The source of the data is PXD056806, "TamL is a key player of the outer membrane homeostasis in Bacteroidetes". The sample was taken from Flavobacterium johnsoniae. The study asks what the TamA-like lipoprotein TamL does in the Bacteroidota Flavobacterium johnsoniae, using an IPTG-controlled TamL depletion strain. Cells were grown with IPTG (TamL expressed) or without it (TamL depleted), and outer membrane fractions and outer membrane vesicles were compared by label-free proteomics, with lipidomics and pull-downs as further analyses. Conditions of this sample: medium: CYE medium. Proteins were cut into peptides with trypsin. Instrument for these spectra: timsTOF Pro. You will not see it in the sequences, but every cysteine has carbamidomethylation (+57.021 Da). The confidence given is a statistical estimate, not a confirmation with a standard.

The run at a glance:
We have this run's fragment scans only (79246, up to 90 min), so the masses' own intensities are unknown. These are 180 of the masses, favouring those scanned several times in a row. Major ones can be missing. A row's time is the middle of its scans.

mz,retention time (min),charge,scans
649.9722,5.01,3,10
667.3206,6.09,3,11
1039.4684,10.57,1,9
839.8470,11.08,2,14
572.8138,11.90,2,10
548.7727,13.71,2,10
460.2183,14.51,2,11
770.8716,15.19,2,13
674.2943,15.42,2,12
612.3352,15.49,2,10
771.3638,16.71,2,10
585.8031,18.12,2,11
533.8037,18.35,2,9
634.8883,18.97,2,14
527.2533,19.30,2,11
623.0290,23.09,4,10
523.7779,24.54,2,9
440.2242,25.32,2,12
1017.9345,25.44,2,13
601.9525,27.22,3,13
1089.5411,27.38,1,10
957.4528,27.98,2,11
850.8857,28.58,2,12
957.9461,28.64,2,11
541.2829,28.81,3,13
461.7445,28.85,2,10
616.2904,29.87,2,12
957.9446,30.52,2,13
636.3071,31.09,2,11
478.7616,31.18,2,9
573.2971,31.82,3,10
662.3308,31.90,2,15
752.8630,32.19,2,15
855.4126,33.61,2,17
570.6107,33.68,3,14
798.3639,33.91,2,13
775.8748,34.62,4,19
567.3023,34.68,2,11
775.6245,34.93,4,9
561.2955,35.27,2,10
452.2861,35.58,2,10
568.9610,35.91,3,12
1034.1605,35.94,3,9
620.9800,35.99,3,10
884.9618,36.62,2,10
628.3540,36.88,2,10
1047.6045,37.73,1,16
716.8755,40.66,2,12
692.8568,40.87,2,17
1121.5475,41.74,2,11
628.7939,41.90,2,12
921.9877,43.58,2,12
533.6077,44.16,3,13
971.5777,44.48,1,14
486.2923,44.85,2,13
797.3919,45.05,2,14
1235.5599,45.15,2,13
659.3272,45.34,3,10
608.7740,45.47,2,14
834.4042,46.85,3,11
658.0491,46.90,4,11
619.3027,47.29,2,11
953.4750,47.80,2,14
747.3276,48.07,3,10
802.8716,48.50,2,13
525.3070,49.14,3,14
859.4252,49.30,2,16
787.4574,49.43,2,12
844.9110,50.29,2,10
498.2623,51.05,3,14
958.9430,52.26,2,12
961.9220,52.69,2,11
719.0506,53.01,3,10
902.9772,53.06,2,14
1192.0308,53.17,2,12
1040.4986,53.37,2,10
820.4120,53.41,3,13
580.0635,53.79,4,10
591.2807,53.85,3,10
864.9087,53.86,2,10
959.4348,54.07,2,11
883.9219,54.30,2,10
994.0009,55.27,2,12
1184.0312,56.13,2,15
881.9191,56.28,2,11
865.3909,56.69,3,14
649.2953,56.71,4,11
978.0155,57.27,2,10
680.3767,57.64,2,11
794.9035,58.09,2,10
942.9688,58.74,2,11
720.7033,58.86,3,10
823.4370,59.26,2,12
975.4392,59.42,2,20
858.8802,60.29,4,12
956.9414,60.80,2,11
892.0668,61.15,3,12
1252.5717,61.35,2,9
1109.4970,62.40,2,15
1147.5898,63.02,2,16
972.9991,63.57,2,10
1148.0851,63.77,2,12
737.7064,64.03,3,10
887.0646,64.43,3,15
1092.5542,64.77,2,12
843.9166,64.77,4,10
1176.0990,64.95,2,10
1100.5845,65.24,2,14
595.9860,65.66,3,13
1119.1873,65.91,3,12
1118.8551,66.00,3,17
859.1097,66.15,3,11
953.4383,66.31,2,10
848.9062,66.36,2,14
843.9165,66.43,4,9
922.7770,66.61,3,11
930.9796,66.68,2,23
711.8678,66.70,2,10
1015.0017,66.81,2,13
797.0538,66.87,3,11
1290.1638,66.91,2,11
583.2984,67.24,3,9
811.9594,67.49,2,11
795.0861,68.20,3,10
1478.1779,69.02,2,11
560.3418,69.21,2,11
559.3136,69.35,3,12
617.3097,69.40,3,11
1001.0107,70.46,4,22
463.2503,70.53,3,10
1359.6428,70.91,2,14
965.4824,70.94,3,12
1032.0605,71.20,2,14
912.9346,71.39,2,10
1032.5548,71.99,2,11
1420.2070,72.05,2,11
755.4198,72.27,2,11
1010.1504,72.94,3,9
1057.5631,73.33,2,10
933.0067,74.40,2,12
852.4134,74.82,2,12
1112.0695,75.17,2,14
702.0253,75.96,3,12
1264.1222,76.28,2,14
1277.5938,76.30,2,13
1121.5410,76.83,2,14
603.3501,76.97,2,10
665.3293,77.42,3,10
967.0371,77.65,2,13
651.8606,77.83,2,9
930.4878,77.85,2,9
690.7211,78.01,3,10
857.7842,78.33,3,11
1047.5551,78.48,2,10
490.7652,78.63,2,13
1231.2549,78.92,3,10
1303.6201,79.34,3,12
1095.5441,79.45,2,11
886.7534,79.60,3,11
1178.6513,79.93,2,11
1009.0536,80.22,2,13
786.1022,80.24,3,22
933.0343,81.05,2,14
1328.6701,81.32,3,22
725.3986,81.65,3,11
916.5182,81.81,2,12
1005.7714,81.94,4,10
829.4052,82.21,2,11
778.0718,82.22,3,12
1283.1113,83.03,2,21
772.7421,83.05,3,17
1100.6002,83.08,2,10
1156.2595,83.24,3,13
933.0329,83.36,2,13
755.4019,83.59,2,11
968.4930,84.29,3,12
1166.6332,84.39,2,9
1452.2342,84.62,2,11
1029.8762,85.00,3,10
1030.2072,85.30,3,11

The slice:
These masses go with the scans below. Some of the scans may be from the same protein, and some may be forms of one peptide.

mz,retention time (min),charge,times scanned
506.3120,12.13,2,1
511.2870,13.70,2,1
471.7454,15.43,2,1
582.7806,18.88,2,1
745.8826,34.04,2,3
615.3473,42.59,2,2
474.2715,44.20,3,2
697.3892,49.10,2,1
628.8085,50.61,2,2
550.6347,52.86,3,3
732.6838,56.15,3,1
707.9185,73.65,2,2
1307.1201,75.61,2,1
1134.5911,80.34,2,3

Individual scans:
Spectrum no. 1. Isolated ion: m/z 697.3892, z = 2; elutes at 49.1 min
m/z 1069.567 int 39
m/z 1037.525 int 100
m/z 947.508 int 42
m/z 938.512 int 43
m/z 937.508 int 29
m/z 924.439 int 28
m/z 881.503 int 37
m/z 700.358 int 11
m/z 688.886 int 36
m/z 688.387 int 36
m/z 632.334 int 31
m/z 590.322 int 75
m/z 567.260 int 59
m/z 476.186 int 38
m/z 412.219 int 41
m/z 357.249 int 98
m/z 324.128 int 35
Match: LTLEGHESGLPIK (prob. 90%)
From: SusC-like TonB-dependent receptor (Fjoh_0665, A5FM73)
Fragment ions: 1037.525 b10 | 357.249 y3 | 590.322 y11 2+ | 688.387 p-H2O 2+ | 688.886 p-H2O 2+ 13C | 324.128 internal EGH | 632.334 y12-NH3 2+ | 937.508 y9 | 924.439 b9

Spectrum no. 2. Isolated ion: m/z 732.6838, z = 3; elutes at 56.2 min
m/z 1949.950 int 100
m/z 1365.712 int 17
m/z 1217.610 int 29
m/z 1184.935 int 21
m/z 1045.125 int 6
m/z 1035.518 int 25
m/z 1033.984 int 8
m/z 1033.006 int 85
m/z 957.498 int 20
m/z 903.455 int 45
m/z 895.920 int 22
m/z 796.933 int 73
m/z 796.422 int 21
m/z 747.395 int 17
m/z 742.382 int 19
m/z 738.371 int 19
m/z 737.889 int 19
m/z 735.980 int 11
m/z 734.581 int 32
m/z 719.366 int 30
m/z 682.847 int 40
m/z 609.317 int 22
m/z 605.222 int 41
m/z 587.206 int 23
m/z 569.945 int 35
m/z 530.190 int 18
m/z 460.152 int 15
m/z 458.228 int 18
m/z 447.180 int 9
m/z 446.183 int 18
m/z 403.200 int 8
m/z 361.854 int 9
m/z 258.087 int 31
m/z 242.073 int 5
Match: MDGSDVVQFDGVARPYSPQK (prob. 90%)
From: SusC-like TonB-dependent receptor (Fjoh_0665, A5FM73)
Fragment ions: 1949.950 y18 | 1033.006 y19 2+ | 903.455 y16 2+ | 605.222 b6 | 682.847 y12 2+ | 719.366 y6 | 1217.610 y11 | 587.206 b6-H2O | 609.317 y11 2+ | 796.422 y14 2+ | 737.889 y13-H2O 2+ | 738.371 y13-NH3 2+

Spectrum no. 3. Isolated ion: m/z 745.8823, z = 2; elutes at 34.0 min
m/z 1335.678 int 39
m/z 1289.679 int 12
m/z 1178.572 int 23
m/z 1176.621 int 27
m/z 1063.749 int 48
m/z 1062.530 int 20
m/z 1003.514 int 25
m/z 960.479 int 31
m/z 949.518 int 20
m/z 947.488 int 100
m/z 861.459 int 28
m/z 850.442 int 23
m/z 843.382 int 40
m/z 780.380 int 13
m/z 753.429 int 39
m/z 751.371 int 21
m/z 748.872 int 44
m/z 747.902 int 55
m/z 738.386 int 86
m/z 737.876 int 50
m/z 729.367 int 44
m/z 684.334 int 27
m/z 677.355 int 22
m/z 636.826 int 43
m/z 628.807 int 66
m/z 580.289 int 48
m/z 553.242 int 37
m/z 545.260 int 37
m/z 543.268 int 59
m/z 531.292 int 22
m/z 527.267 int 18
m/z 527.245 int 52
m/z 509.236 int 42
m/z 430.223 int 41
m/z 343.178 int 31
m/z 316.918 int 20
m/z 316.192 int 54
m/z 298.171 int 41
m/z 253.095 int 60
Match: TTLNNPVGYAQGQK (prob. 90%)
From: SusC-like TonB-dependent receptor (Fjoh_0665, A5FM73)
Fragment ions: 947.488 y9 | 316.192 b3 | 527.245 b5-NH3 | 298.171 b3-H2O | 430.223 b4 | 960.479 b9 | 850.442 y8 | 531.292 y5 | 751.371 y7 | 780.380 b8-NH3

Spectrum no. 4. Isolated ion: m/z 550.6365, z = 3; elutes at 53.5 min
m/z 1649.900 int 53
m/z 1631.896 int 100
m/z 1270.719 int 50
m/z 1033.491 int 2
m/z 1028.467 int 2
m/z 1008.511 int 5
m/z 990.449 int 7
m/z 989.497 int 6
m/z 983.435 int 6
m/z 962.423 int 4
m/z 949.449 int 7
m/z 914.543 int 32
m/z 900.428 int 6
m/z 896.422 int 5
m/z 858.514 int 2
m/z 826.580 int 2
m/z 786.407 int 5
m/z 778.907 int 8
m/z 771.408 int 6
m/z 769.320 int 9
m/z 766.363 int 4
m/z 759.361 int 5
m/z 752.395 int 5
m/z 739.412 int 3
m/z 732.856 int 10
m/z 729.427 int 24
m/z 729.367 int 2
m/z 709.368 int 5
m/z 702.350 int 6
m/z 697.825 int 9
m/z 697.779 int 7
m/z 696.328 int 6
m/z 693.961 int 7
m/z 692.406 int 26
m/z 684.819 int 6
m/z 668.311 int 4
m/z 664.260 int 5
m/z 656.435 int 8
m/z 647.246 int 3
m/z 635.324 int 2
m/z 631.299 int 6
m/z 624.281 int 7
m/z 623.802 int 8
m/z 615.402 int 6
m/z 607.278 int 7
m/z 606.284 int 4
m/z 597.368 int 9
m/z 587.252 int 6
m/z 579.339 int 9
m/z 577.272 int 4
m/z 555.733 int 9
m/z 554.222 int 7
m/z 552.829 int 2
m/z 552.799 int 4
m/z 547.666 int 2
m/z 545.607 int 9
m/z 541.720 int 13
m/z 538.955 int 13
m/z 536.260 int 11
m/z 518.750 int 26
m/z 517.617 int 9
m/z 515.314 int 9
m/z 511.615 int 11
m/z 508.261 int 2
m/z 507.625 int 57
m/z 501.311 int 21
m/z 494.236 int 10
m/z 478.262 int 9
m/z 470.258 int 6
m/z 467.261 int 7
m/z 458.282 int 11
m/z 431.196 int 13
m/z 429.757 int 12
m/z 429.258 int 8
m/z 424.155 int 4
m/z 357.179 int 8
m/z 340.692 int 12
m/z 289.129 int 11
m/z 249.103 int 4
Match: EHLNELGKDLNLVR (prob. 99%)
From: Ribonuclease 3 (rnc, A0A1M6Q2R7)
Fragment ions: 507.625 y13 3+ | 1649.900 p | 1270.719 y11 | 914.543 y8 | 692.406 y12 2+ | 518.750 b9 2+ | 729.427 y6 | 501.311 y4 | 494.236 b4 | 597.368 y5-NH3 | 357.179 internal LNE | 429.258 y7 2+ | 623.802 b11-NH3 2+ | 470.258 internal LNEL | 249.103 b2-H2O

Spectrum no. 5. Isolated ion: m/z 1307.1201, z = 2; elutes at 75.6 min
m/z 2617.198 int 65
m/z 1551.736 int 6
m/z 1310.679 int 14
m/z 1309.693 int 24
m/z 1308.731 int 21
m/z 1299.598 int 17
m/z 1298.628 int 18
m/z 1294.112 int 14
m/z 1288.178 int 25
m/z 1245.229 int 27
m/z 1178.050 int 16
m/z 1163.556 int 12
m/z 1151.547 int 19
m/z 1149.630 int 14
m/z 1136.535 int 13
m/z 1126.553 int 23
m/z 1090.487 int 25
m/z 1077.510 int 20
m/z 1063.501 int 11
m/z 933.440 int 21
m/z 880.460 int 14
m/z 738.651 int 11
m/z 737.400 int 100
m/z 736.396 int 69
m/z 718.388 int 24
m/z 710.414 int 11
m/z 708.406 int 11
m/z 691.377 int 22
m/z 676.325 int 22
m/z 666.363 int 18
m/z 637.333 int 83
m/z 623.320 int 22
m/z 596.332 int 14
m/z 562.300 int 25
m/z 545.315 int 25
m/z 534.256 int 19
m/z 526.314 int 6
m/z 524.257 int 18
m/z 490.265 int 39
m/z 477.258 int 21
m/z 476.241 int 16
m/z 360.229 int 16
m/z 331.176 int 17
Match: IFTGAFVPDDADTVVMQENVMANK at M+1 (prob. 90%)
From: Molybdopterin molybdenumtransferase (SAMN05444388_102173, A0A1M5IMS2)
Fragment ions: 737.400 b7 13C | 637.333 b6 | 736.396 b7 | 490.265 b5 | 562.300 y5 | 718.388 b7-H2O | 933.440 y8 | 1163.556 y10 | 1063.501 b10 | 708.406 a7

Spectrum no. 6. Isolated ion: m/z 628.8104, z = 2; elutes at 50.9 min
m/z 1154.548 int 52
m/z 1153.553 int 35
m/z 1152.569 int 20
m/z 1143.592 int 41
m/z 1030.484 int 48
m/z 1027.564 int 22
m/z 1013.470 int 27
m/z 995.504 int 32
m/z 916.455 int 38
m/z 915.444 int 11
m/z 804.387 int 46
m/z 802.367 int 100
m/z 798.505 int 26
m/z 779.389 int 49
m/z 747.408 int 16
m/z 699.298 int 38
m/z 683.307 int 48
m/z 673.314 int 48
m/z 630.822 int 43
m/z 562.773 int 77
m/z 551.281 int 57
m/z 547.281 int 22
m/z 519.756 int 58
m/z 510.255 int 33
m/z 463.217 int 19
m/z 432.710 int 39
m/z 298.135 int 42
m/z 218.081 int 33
Match: NINLEYYAEK (prob. 90%)
From: AAA ATPase, central domain protein (Fjoh_2640, A5FGK6)
Fragment ions: 802.367 y6 | 673.314 y5 | 510.255 y4 | 915.444 y7

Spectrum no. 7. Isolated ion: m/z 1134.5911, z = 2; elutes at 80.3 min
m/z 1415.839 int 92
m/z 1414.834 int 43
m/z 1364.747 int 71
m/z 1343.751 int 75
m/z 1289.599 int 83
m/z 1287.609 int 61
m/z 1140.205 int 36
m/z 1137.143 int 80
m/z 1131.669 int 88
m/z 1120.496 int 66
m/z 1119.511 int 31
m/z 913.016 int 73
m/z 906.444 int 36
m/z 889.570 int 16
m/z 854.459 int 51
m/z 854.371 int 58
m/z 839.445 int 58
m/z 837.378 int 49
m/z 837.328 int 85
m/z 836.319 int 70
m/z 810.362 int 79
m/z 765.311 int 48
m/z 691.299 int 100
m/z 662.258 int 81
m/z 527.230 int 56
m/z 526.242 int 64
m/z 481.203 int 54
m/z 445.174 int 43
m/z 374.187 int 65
Match: DNNTVFYPSVGTSIIVSDIVK (prob. 60%)
From: SusC-like TonB-dependent receptor (Fjoh_0665, A5FM73), if the peptide is right
Fragment ions: 691.299 b6 | 1131.669 y11 | 837.328 b7-NH3 | 1120.496 b10-NH3 | 854.371 b7 | 854.459 y16-NH3 2+ | 445.174 b4 | 1414.834 y14 | 1119.511 b10-H2O

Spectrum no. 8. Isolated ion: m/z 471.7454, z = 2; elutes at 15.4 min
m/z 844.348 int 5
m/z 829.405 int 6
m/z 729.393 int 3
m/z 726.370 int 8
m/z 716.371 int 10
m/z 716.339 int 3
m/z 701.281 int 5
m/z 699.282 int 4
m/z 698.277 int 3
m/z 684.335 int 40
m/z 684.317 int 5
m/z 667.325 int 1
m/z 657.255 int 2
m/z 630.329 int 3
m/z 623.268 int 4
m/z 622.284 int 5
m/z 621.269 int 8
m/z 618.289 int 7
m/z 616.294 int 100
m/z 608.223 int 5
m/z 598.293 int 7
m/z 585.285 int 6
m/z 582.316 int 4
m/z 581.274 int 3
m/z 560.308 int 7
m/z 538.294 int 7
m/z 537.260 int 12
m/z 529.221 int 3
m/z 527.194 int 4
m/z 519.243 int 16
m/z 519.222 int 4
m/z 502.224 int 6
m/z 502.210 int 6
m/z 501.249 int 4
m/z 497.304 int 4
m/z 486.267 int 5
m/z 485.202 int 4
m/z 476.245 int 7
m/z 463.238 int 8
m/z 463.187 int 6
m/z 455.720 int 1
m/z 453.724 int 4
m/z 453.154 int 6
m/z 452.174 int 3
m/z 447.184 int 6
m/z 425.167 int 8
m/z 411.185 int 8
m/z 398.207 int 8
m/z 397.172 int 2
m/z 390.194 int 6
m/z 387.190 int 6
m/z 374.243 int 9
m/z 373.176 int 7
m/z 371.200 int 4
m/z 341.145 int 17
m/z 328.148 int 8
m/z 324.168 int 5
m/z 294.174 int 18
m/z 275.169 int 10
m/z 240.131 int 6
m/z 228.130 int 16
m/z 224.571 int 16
Match: LNVPENEK (prob. 98%)
From: SusC-like TonB-dependent receptor (Fjoh_0665, A5FM73)
Fragment ions: 616.294 y5 | 341.145 internal PEN | 228.130 b2 | 519.243 y4 | 463.238 p-NH3 2+ | 598.293 y5-H2O | 373.176 y3-NH3 | 390.194 y3 | 502.210 y4-NH3 | 829.405 y7

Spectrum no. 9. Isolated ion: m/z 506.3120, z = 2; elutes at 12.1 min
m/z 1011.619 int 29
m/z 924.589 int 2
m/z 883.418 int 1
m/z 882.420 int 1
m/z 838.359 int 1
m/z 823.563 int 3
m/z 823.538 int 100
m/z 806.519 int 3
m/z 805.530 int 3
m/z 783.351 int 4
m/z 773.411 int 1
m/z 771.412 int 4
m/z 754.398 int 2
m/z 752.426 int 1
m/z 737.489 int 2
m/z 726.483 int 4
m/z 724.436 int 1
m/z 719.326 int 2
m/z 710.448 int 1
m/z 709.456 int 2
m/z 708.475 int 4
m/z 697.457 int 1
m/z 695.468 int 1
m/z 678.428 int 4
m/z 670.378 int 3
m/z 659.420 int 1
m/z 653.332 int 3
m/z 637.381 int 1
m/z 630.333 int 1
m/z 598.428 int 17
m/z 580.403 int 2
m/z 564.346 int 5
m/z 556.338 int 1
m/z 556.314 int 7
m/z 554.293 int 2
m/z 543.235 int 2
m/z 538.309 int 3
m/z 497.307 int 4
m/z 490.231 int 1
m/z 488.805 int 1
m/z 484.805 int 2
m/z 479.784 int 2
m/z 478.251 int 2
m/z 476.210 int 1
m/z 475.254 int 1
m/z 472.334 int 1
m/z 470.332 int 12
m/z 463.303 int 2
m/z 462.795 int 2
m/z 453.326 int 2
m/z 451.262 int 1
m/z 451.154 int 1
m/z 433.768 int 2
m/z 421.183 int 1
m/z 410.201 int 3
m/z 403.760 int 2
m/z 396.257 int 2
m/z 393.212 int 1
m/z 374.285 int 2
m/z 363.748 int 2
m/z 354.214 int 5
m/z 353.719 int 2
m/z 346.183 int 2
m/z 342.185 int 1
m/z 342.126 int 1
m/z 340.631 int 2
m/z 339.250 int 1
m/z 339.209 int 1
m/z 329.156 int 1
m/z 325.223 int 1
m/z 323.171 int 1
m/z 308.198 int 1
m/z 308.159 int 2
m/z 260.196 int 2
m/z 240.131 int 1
Match: STPQKPILK (prob. 99%)
From: Coenzyme F390 synthetase-like protein (Fjoh_1040, A5FL48)
Fragment ions: 823.538 y7 | 1011.619 p | 598.428 y5 | 470.332 y4 | 564.346 internal PQKPI | 354.214 internal PQK | 726.483 y6 | 497.307 p-H2O 2+ | 806.519 y7-NH3 | 462.795 y8 2+ | 403.760 y7-NH3 2+ | 260.196 y2 | 363.748 y6 2+ | 709.456 y6-NH3 | 924.589 y8 | 451.262 internal PQKP | 724.436 a7 | 752.426 b7

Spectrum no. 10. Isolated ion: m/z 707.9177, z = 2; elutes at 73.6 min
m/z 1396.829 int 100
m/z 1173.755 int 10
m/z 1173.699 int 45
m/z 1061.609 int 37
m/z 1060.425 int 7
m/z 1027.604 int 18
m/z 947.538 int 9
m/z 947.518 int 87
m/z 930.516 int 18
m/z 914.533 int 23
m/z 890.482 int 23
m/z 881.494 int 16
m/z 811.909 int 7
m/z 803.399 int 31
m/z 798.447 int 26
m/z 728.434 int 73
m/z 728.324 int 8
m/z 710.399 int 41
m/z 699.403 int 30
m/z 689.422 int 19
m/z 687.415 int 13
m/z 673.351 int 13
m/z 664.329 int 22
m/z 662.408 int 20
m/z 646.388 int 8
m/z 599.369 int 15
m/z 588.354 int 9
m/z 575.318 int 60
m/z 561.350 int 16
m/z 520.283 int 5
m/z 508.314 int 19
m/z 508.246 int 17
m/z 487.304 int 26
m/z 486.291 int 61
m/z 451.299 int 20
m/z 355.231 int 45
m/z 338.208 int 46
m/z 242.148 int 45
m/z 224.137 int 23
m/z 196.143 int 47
Match: QIILGYQLPIEK (prob. 99%)
From: SusC-like TonB-dependent receptor (Fjoh_0665, A5FM73)
Fragment ions: 947.518 y8 | 486.291 y4 | 338.208 b3-NH3 | 355.231 b3 | 1173.699 y10 | 242.148 b2 | 710.399 y6-NH3 | 699.403 p-NH3 2+ | 798.447 b7-H2O | 224.137 b2-H2O | 890.482 y7 | 451.299 b4-NH3 | 508.314 b5-NH3 | 599.369 y5

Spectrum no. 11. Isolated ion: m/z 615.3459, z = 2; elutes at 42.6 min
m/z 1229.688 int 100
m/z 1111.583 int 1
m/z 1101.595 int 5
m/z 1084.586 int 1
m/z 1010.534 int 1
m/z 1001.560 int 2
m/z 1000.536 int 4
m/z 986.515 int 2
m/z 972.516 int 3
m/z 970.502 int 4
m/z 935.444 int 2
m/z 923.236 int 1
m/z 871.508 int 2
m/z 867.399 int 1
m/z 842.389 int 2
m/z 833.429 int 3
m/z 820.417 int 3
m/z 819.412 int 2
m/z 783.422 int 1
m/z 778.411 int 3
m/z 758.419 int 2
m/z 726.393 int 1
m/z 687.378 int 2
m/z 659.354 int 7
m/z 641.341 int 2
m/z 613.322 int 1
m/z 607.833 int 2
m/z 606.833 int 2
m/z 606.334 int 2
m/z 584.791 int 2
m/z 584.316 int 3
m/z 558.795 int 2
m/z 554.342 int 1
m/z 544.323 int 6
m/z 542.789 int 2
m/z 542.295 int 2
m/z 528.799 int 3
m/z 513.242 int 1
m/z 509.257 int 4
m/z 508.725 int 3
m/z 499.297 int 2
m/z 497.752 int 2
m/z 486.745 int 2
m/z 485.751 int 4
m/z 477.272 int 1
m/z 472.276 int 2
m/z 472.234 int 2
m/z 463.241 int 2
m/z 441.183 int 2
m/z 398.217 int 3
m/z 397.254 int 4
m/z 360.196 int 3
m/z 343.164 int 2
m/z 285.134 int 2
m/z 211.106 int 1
Match: KTEIVDFHLK (prob. 99%)
From: Coenzyme F390 synthetase-like protein (Fjoh_1040, A5FL48)
Fragment ions: 1229.688 p | 659.354 y5 | 544.323 y4 | 1101.595 y9 | 397.254 y3 | 970.502 b8 | 1000.536 y8 | 485.751 b8 2+ | 833.429 b7 | 398.217 internal FHL | 542.295 b9 2+ | 606.833 p-NH3 2+ | 472.276 b4 | 606.334 p-H2O 2+ | 871.508 y7 | 758.419 y6 | 542.789 y9-NH3 2+ | 641.341 y5-H2O | 513.242 internal DFHL | 1084.586 y9-NH3

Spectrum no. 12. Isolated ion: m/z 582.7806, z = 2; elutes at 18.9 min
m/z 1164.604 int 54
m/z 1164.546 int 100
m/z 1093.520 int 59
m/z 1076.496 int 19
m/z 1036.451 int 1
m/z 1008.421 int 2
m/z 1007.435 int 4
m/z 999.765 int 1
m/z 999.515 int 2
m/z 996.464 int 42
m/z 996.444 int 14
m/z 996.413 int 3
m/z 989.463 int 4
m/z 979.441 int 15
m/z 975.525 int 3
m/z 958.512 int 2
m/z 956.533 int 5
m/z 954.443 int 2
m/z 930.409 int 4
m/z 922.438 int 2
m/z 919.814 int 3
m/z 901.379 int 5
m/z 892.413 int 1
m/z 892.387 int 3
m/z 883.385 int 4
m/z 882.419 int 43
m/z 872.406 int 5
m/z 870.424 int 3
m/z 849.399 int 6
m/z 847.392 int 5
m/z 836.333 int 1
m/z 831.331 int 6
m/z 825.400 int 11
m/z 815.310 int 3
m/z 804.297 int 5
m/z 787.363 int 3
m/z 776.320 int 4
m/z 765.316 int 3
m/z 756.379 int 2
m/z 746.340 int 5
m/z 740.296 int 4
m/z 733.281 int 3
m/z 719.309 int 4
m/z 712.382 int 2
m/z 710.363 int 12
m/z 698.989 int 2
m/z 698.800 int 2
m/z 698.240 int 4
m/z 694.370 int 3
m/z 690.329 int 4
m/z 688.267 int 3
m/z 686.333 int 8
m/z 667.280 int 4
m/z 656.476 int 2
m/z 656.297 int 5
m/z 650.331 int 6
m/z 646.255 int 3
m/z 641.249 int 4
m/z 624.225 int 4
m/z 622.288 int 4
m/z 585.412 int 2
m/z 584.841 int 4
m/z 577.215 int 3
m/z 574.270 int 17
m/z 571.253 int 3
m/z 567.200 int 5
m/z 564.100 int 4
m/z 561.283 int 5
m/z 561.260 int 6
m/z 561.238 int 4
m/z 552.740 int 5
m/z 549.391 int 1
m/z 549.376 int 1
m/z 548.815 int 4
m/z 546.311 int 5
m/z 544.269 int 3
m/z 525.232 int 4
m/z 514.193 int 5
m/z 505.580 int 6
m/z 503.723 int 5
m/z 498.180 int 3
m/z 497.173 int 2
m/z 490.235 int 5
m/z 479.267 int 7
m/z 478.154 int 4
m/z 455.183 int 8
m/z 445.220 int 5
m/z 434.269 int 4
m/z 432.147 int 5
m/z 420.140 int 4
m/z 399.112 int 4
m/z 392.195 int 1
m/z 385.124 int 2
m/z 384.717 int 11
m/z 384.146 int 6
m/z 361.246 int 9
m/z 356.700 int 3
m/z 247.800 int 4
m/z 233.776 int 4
Match: APNGDEGYLTK (prob. 99%)
From: Ribonuclease 3 (rnc, A0A1M6Q2R7)
Fragment ions: 1164.546 p | 1093.520 y10 | 882.419 y8 | 996.464 y9 | 1076.496 y10-NH3 | 574.270 p-NH3 2+ | 979.441 y9-NH3 | 710.363 y6 | 825.400 y7 | 361.246 y3 | 455.183 b5 | 567.200 b6-NH3 | 641.249 b7 | 624.225 b7-NH3

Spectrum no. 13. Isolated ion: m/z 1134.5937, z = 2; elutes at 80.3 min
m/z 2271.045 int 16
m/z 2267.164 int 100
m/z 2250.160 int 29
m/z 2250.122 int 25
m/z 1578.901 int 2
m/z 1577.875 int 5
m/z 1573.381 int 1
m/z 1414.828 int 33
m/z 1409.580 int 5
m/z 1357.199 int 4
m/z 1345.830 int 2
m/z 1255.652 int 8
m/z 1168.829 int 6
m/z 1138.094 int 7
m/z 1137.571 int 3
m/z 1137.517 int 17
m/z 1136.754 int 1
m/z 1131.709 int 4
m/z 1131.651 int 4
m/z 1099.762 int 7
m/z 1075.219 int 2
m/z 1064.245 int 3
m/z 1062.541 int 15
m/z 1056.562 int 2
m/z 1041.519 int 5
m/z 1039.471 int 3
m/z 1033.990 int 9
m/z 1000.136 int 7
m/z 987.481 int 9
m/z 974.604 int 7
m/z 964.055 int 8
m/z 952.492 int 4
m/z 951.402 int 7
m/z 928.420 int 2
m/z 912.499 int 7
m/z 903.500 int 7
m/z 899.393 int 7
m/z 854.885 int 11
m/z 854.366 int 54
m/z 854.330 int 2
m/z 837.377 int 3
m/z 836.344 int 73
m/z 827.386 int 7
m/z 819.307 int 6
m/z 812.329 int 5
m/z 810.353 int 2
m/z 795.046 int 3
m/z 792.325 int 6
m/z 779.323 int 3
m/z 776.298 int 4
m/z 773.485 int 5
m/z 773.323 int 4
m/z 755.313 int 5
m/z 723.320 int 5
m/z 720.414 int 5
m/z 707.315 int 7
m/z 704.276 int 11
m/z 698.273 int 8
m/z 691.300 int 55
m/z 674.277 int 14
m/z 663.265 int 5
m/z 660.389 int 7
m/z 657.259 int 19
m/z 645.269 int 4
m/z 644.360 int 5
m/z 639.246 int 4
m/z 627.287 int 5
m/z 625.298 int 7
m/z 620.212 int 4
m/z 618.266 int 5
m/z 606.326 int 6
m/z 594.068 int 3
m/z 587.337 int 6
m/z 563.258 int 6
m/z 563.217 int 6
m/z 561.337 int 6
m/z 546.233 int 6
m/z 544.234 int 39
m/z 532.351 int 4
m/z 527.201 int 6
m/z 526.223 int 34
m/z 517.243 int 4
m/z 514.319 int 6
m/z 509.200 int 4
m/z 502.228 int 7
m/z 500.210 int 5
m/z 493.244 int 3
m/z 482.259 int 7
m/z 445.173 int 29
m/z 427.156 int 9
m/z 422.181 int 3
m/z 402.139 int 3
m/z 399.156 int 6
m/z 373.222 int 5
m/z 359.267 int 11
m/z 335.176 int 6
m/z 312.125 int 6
Match: DNNTVFYPSVGTSIIVSDIVK (prob. 90%)
From: SusC-like TonB-dependent receptor (Fjoh_0665, A5FM73)
Fragment ions: 836.344 b7-H2O | 691.300 b6 | 854.366 b7 | 544.234 b5 | 526.223 b5-H2O | 1414.828 y14 | 445.173 b4 | 1137.517 b10 | 674.277 b6-NH3 | 359.267 y3 | 427.156 b4-H2O | 660.389 y6 | 912.499 y17 2+ | 951.402 b8 | 903.500 y17-H2O 2+ | 527.201 b5-NH3 | 773.485 y7 | 1577.875 y15 | 1131.651 y11

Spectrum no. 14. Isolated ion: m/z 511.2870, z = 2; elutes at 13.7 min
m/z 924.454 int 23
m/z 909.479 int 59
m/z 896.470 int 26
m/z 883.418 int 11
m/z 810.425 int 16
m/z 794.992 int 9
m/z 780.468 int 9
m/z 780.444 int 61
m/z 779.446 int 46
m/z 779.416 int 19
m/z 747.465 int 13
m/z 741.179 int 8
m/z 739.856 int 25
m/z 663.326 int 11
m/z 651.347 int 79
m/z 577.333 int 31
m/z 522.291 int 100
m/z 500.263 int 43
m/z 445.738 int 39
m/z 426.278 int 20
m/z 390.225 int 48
Match: IEKEYLAR (prob. 99%)
From: AAA ATPase, central domain protein (Fjoh_2640, A5FGK6)
Fragment ions: 651.347 y5 | 390.225 y6 2+ | 779.446 y6 | 500.263 b4 | 445.738 y7-H2O 2+ | 663.326 b5

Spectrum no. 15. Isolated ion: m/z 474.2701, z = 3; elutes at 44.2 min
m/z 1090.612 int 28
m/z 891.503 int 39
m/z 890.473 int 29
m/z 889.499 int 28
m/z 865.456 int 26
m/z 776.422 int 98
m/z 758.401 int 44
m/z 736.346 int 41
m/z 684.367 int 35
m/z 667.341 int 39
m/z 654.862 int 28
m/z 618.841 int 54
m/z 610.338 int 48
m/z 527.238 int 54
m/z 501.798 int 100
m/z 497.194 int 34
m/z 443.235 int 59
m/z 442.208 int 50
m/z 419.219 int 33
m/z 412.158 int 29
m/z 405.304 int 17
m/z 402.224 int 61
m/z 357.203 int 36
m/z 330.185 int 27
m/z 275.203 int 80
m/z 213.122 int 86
Match: IAFSIIEDEKKK (prob. 90%)
From: AAA ATPase, central domain protein (Fjoh_2640, A5FGK6)
Fragment ions: 501.798 y8 2+ | 776.422 y6 | 275.203 y2 | 618.841 y10 2+ | 610.338 y10-NH3 2+ | 758.401 y6-H2O | 889.499 y7

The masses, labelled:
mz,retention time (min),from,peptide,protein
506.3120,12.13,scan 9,STPQKPILK,Coenzyme F390 synthetase-like protein (A5FL48)
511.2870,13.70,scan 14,IEKEYLAR,"AAA ATPase, central domain protein (A5FGK6)"
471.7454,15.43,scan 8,LNVPENEK,SusC-like TonB-dependent receptor (A5FM73)
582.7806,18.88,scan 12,APNGDEGYLTK,rnc
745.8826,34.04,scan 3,TTLNNPVGYAQGQK,SusC-like TonB-dependent receptor (A5FM73)
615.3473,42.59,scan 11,KTEIVDFHLK,Coenzyme F390 synthetase-like protein (A5FL48)
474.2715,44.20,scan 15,IAFSIIEDEKKK,"AAA ATPase, central domain protein (A5FGK6)"
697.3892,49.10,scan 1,LTLEGHESGLPIK,SusC-like TonB-dependent receptor (A5FM73)
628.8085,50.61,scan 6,NINLEYYAEK,"AAA ATPase, central domain protein (A5FGK6)"
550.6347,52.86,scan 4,EHLNELGKDLNLVR,rnc
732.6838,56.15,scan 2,MDGSDVVQFDGVARPYSPQK,SusC-like TonB-dependent receptor (A5FM73)
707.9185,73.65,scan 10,QIILGYQLPIEK,SusC-like TonB-dependent receptor (A5FM73)
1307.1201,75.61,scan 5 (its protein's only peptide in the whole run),IFTGAFVPDDADTVVMQENVMANK at M+1,Molybdopterin molybdenumtransferase (A0A1M5IMS2) (rests on one peptide)
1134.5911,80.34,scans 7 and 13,DNNTVFYPSVGTSIIVSDIVK,SusC-like TonB-dependent receptor (A5FM73)

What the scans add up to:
- Scans 1, 2, 3, 8, 10 and 13: 6 peptides of SusC-like TonB-dependent receptor (Fjoh_0665, A5FM73). These scans cover residues 77-84, 325-344, 523-536, 641-661, 923-935 and 978-989 of its 1051 residues. Scan 7 may belong here too.
- Scans 4 and 12: 2 peptides of Ribonuclease 3 (rnc, A0A1M6Q2R7). These scans cover residues 81-91 and 100-113 of its 246 residues.
- Scans 6, 14 and 15: 3 peptides of AAA ATPase, central domain protein (Fjoh_2640, A5FGK6). These scans cover residues 24-35, 108-115 and 278-287 of its 332 residues.
- Scans 9 and 11: 2 peptides of Coenzyme F390 synthetase-like protein (Fjoh_1040, A5FL48). These scans cover residues 42-51 and 323-331 of its 436 residues.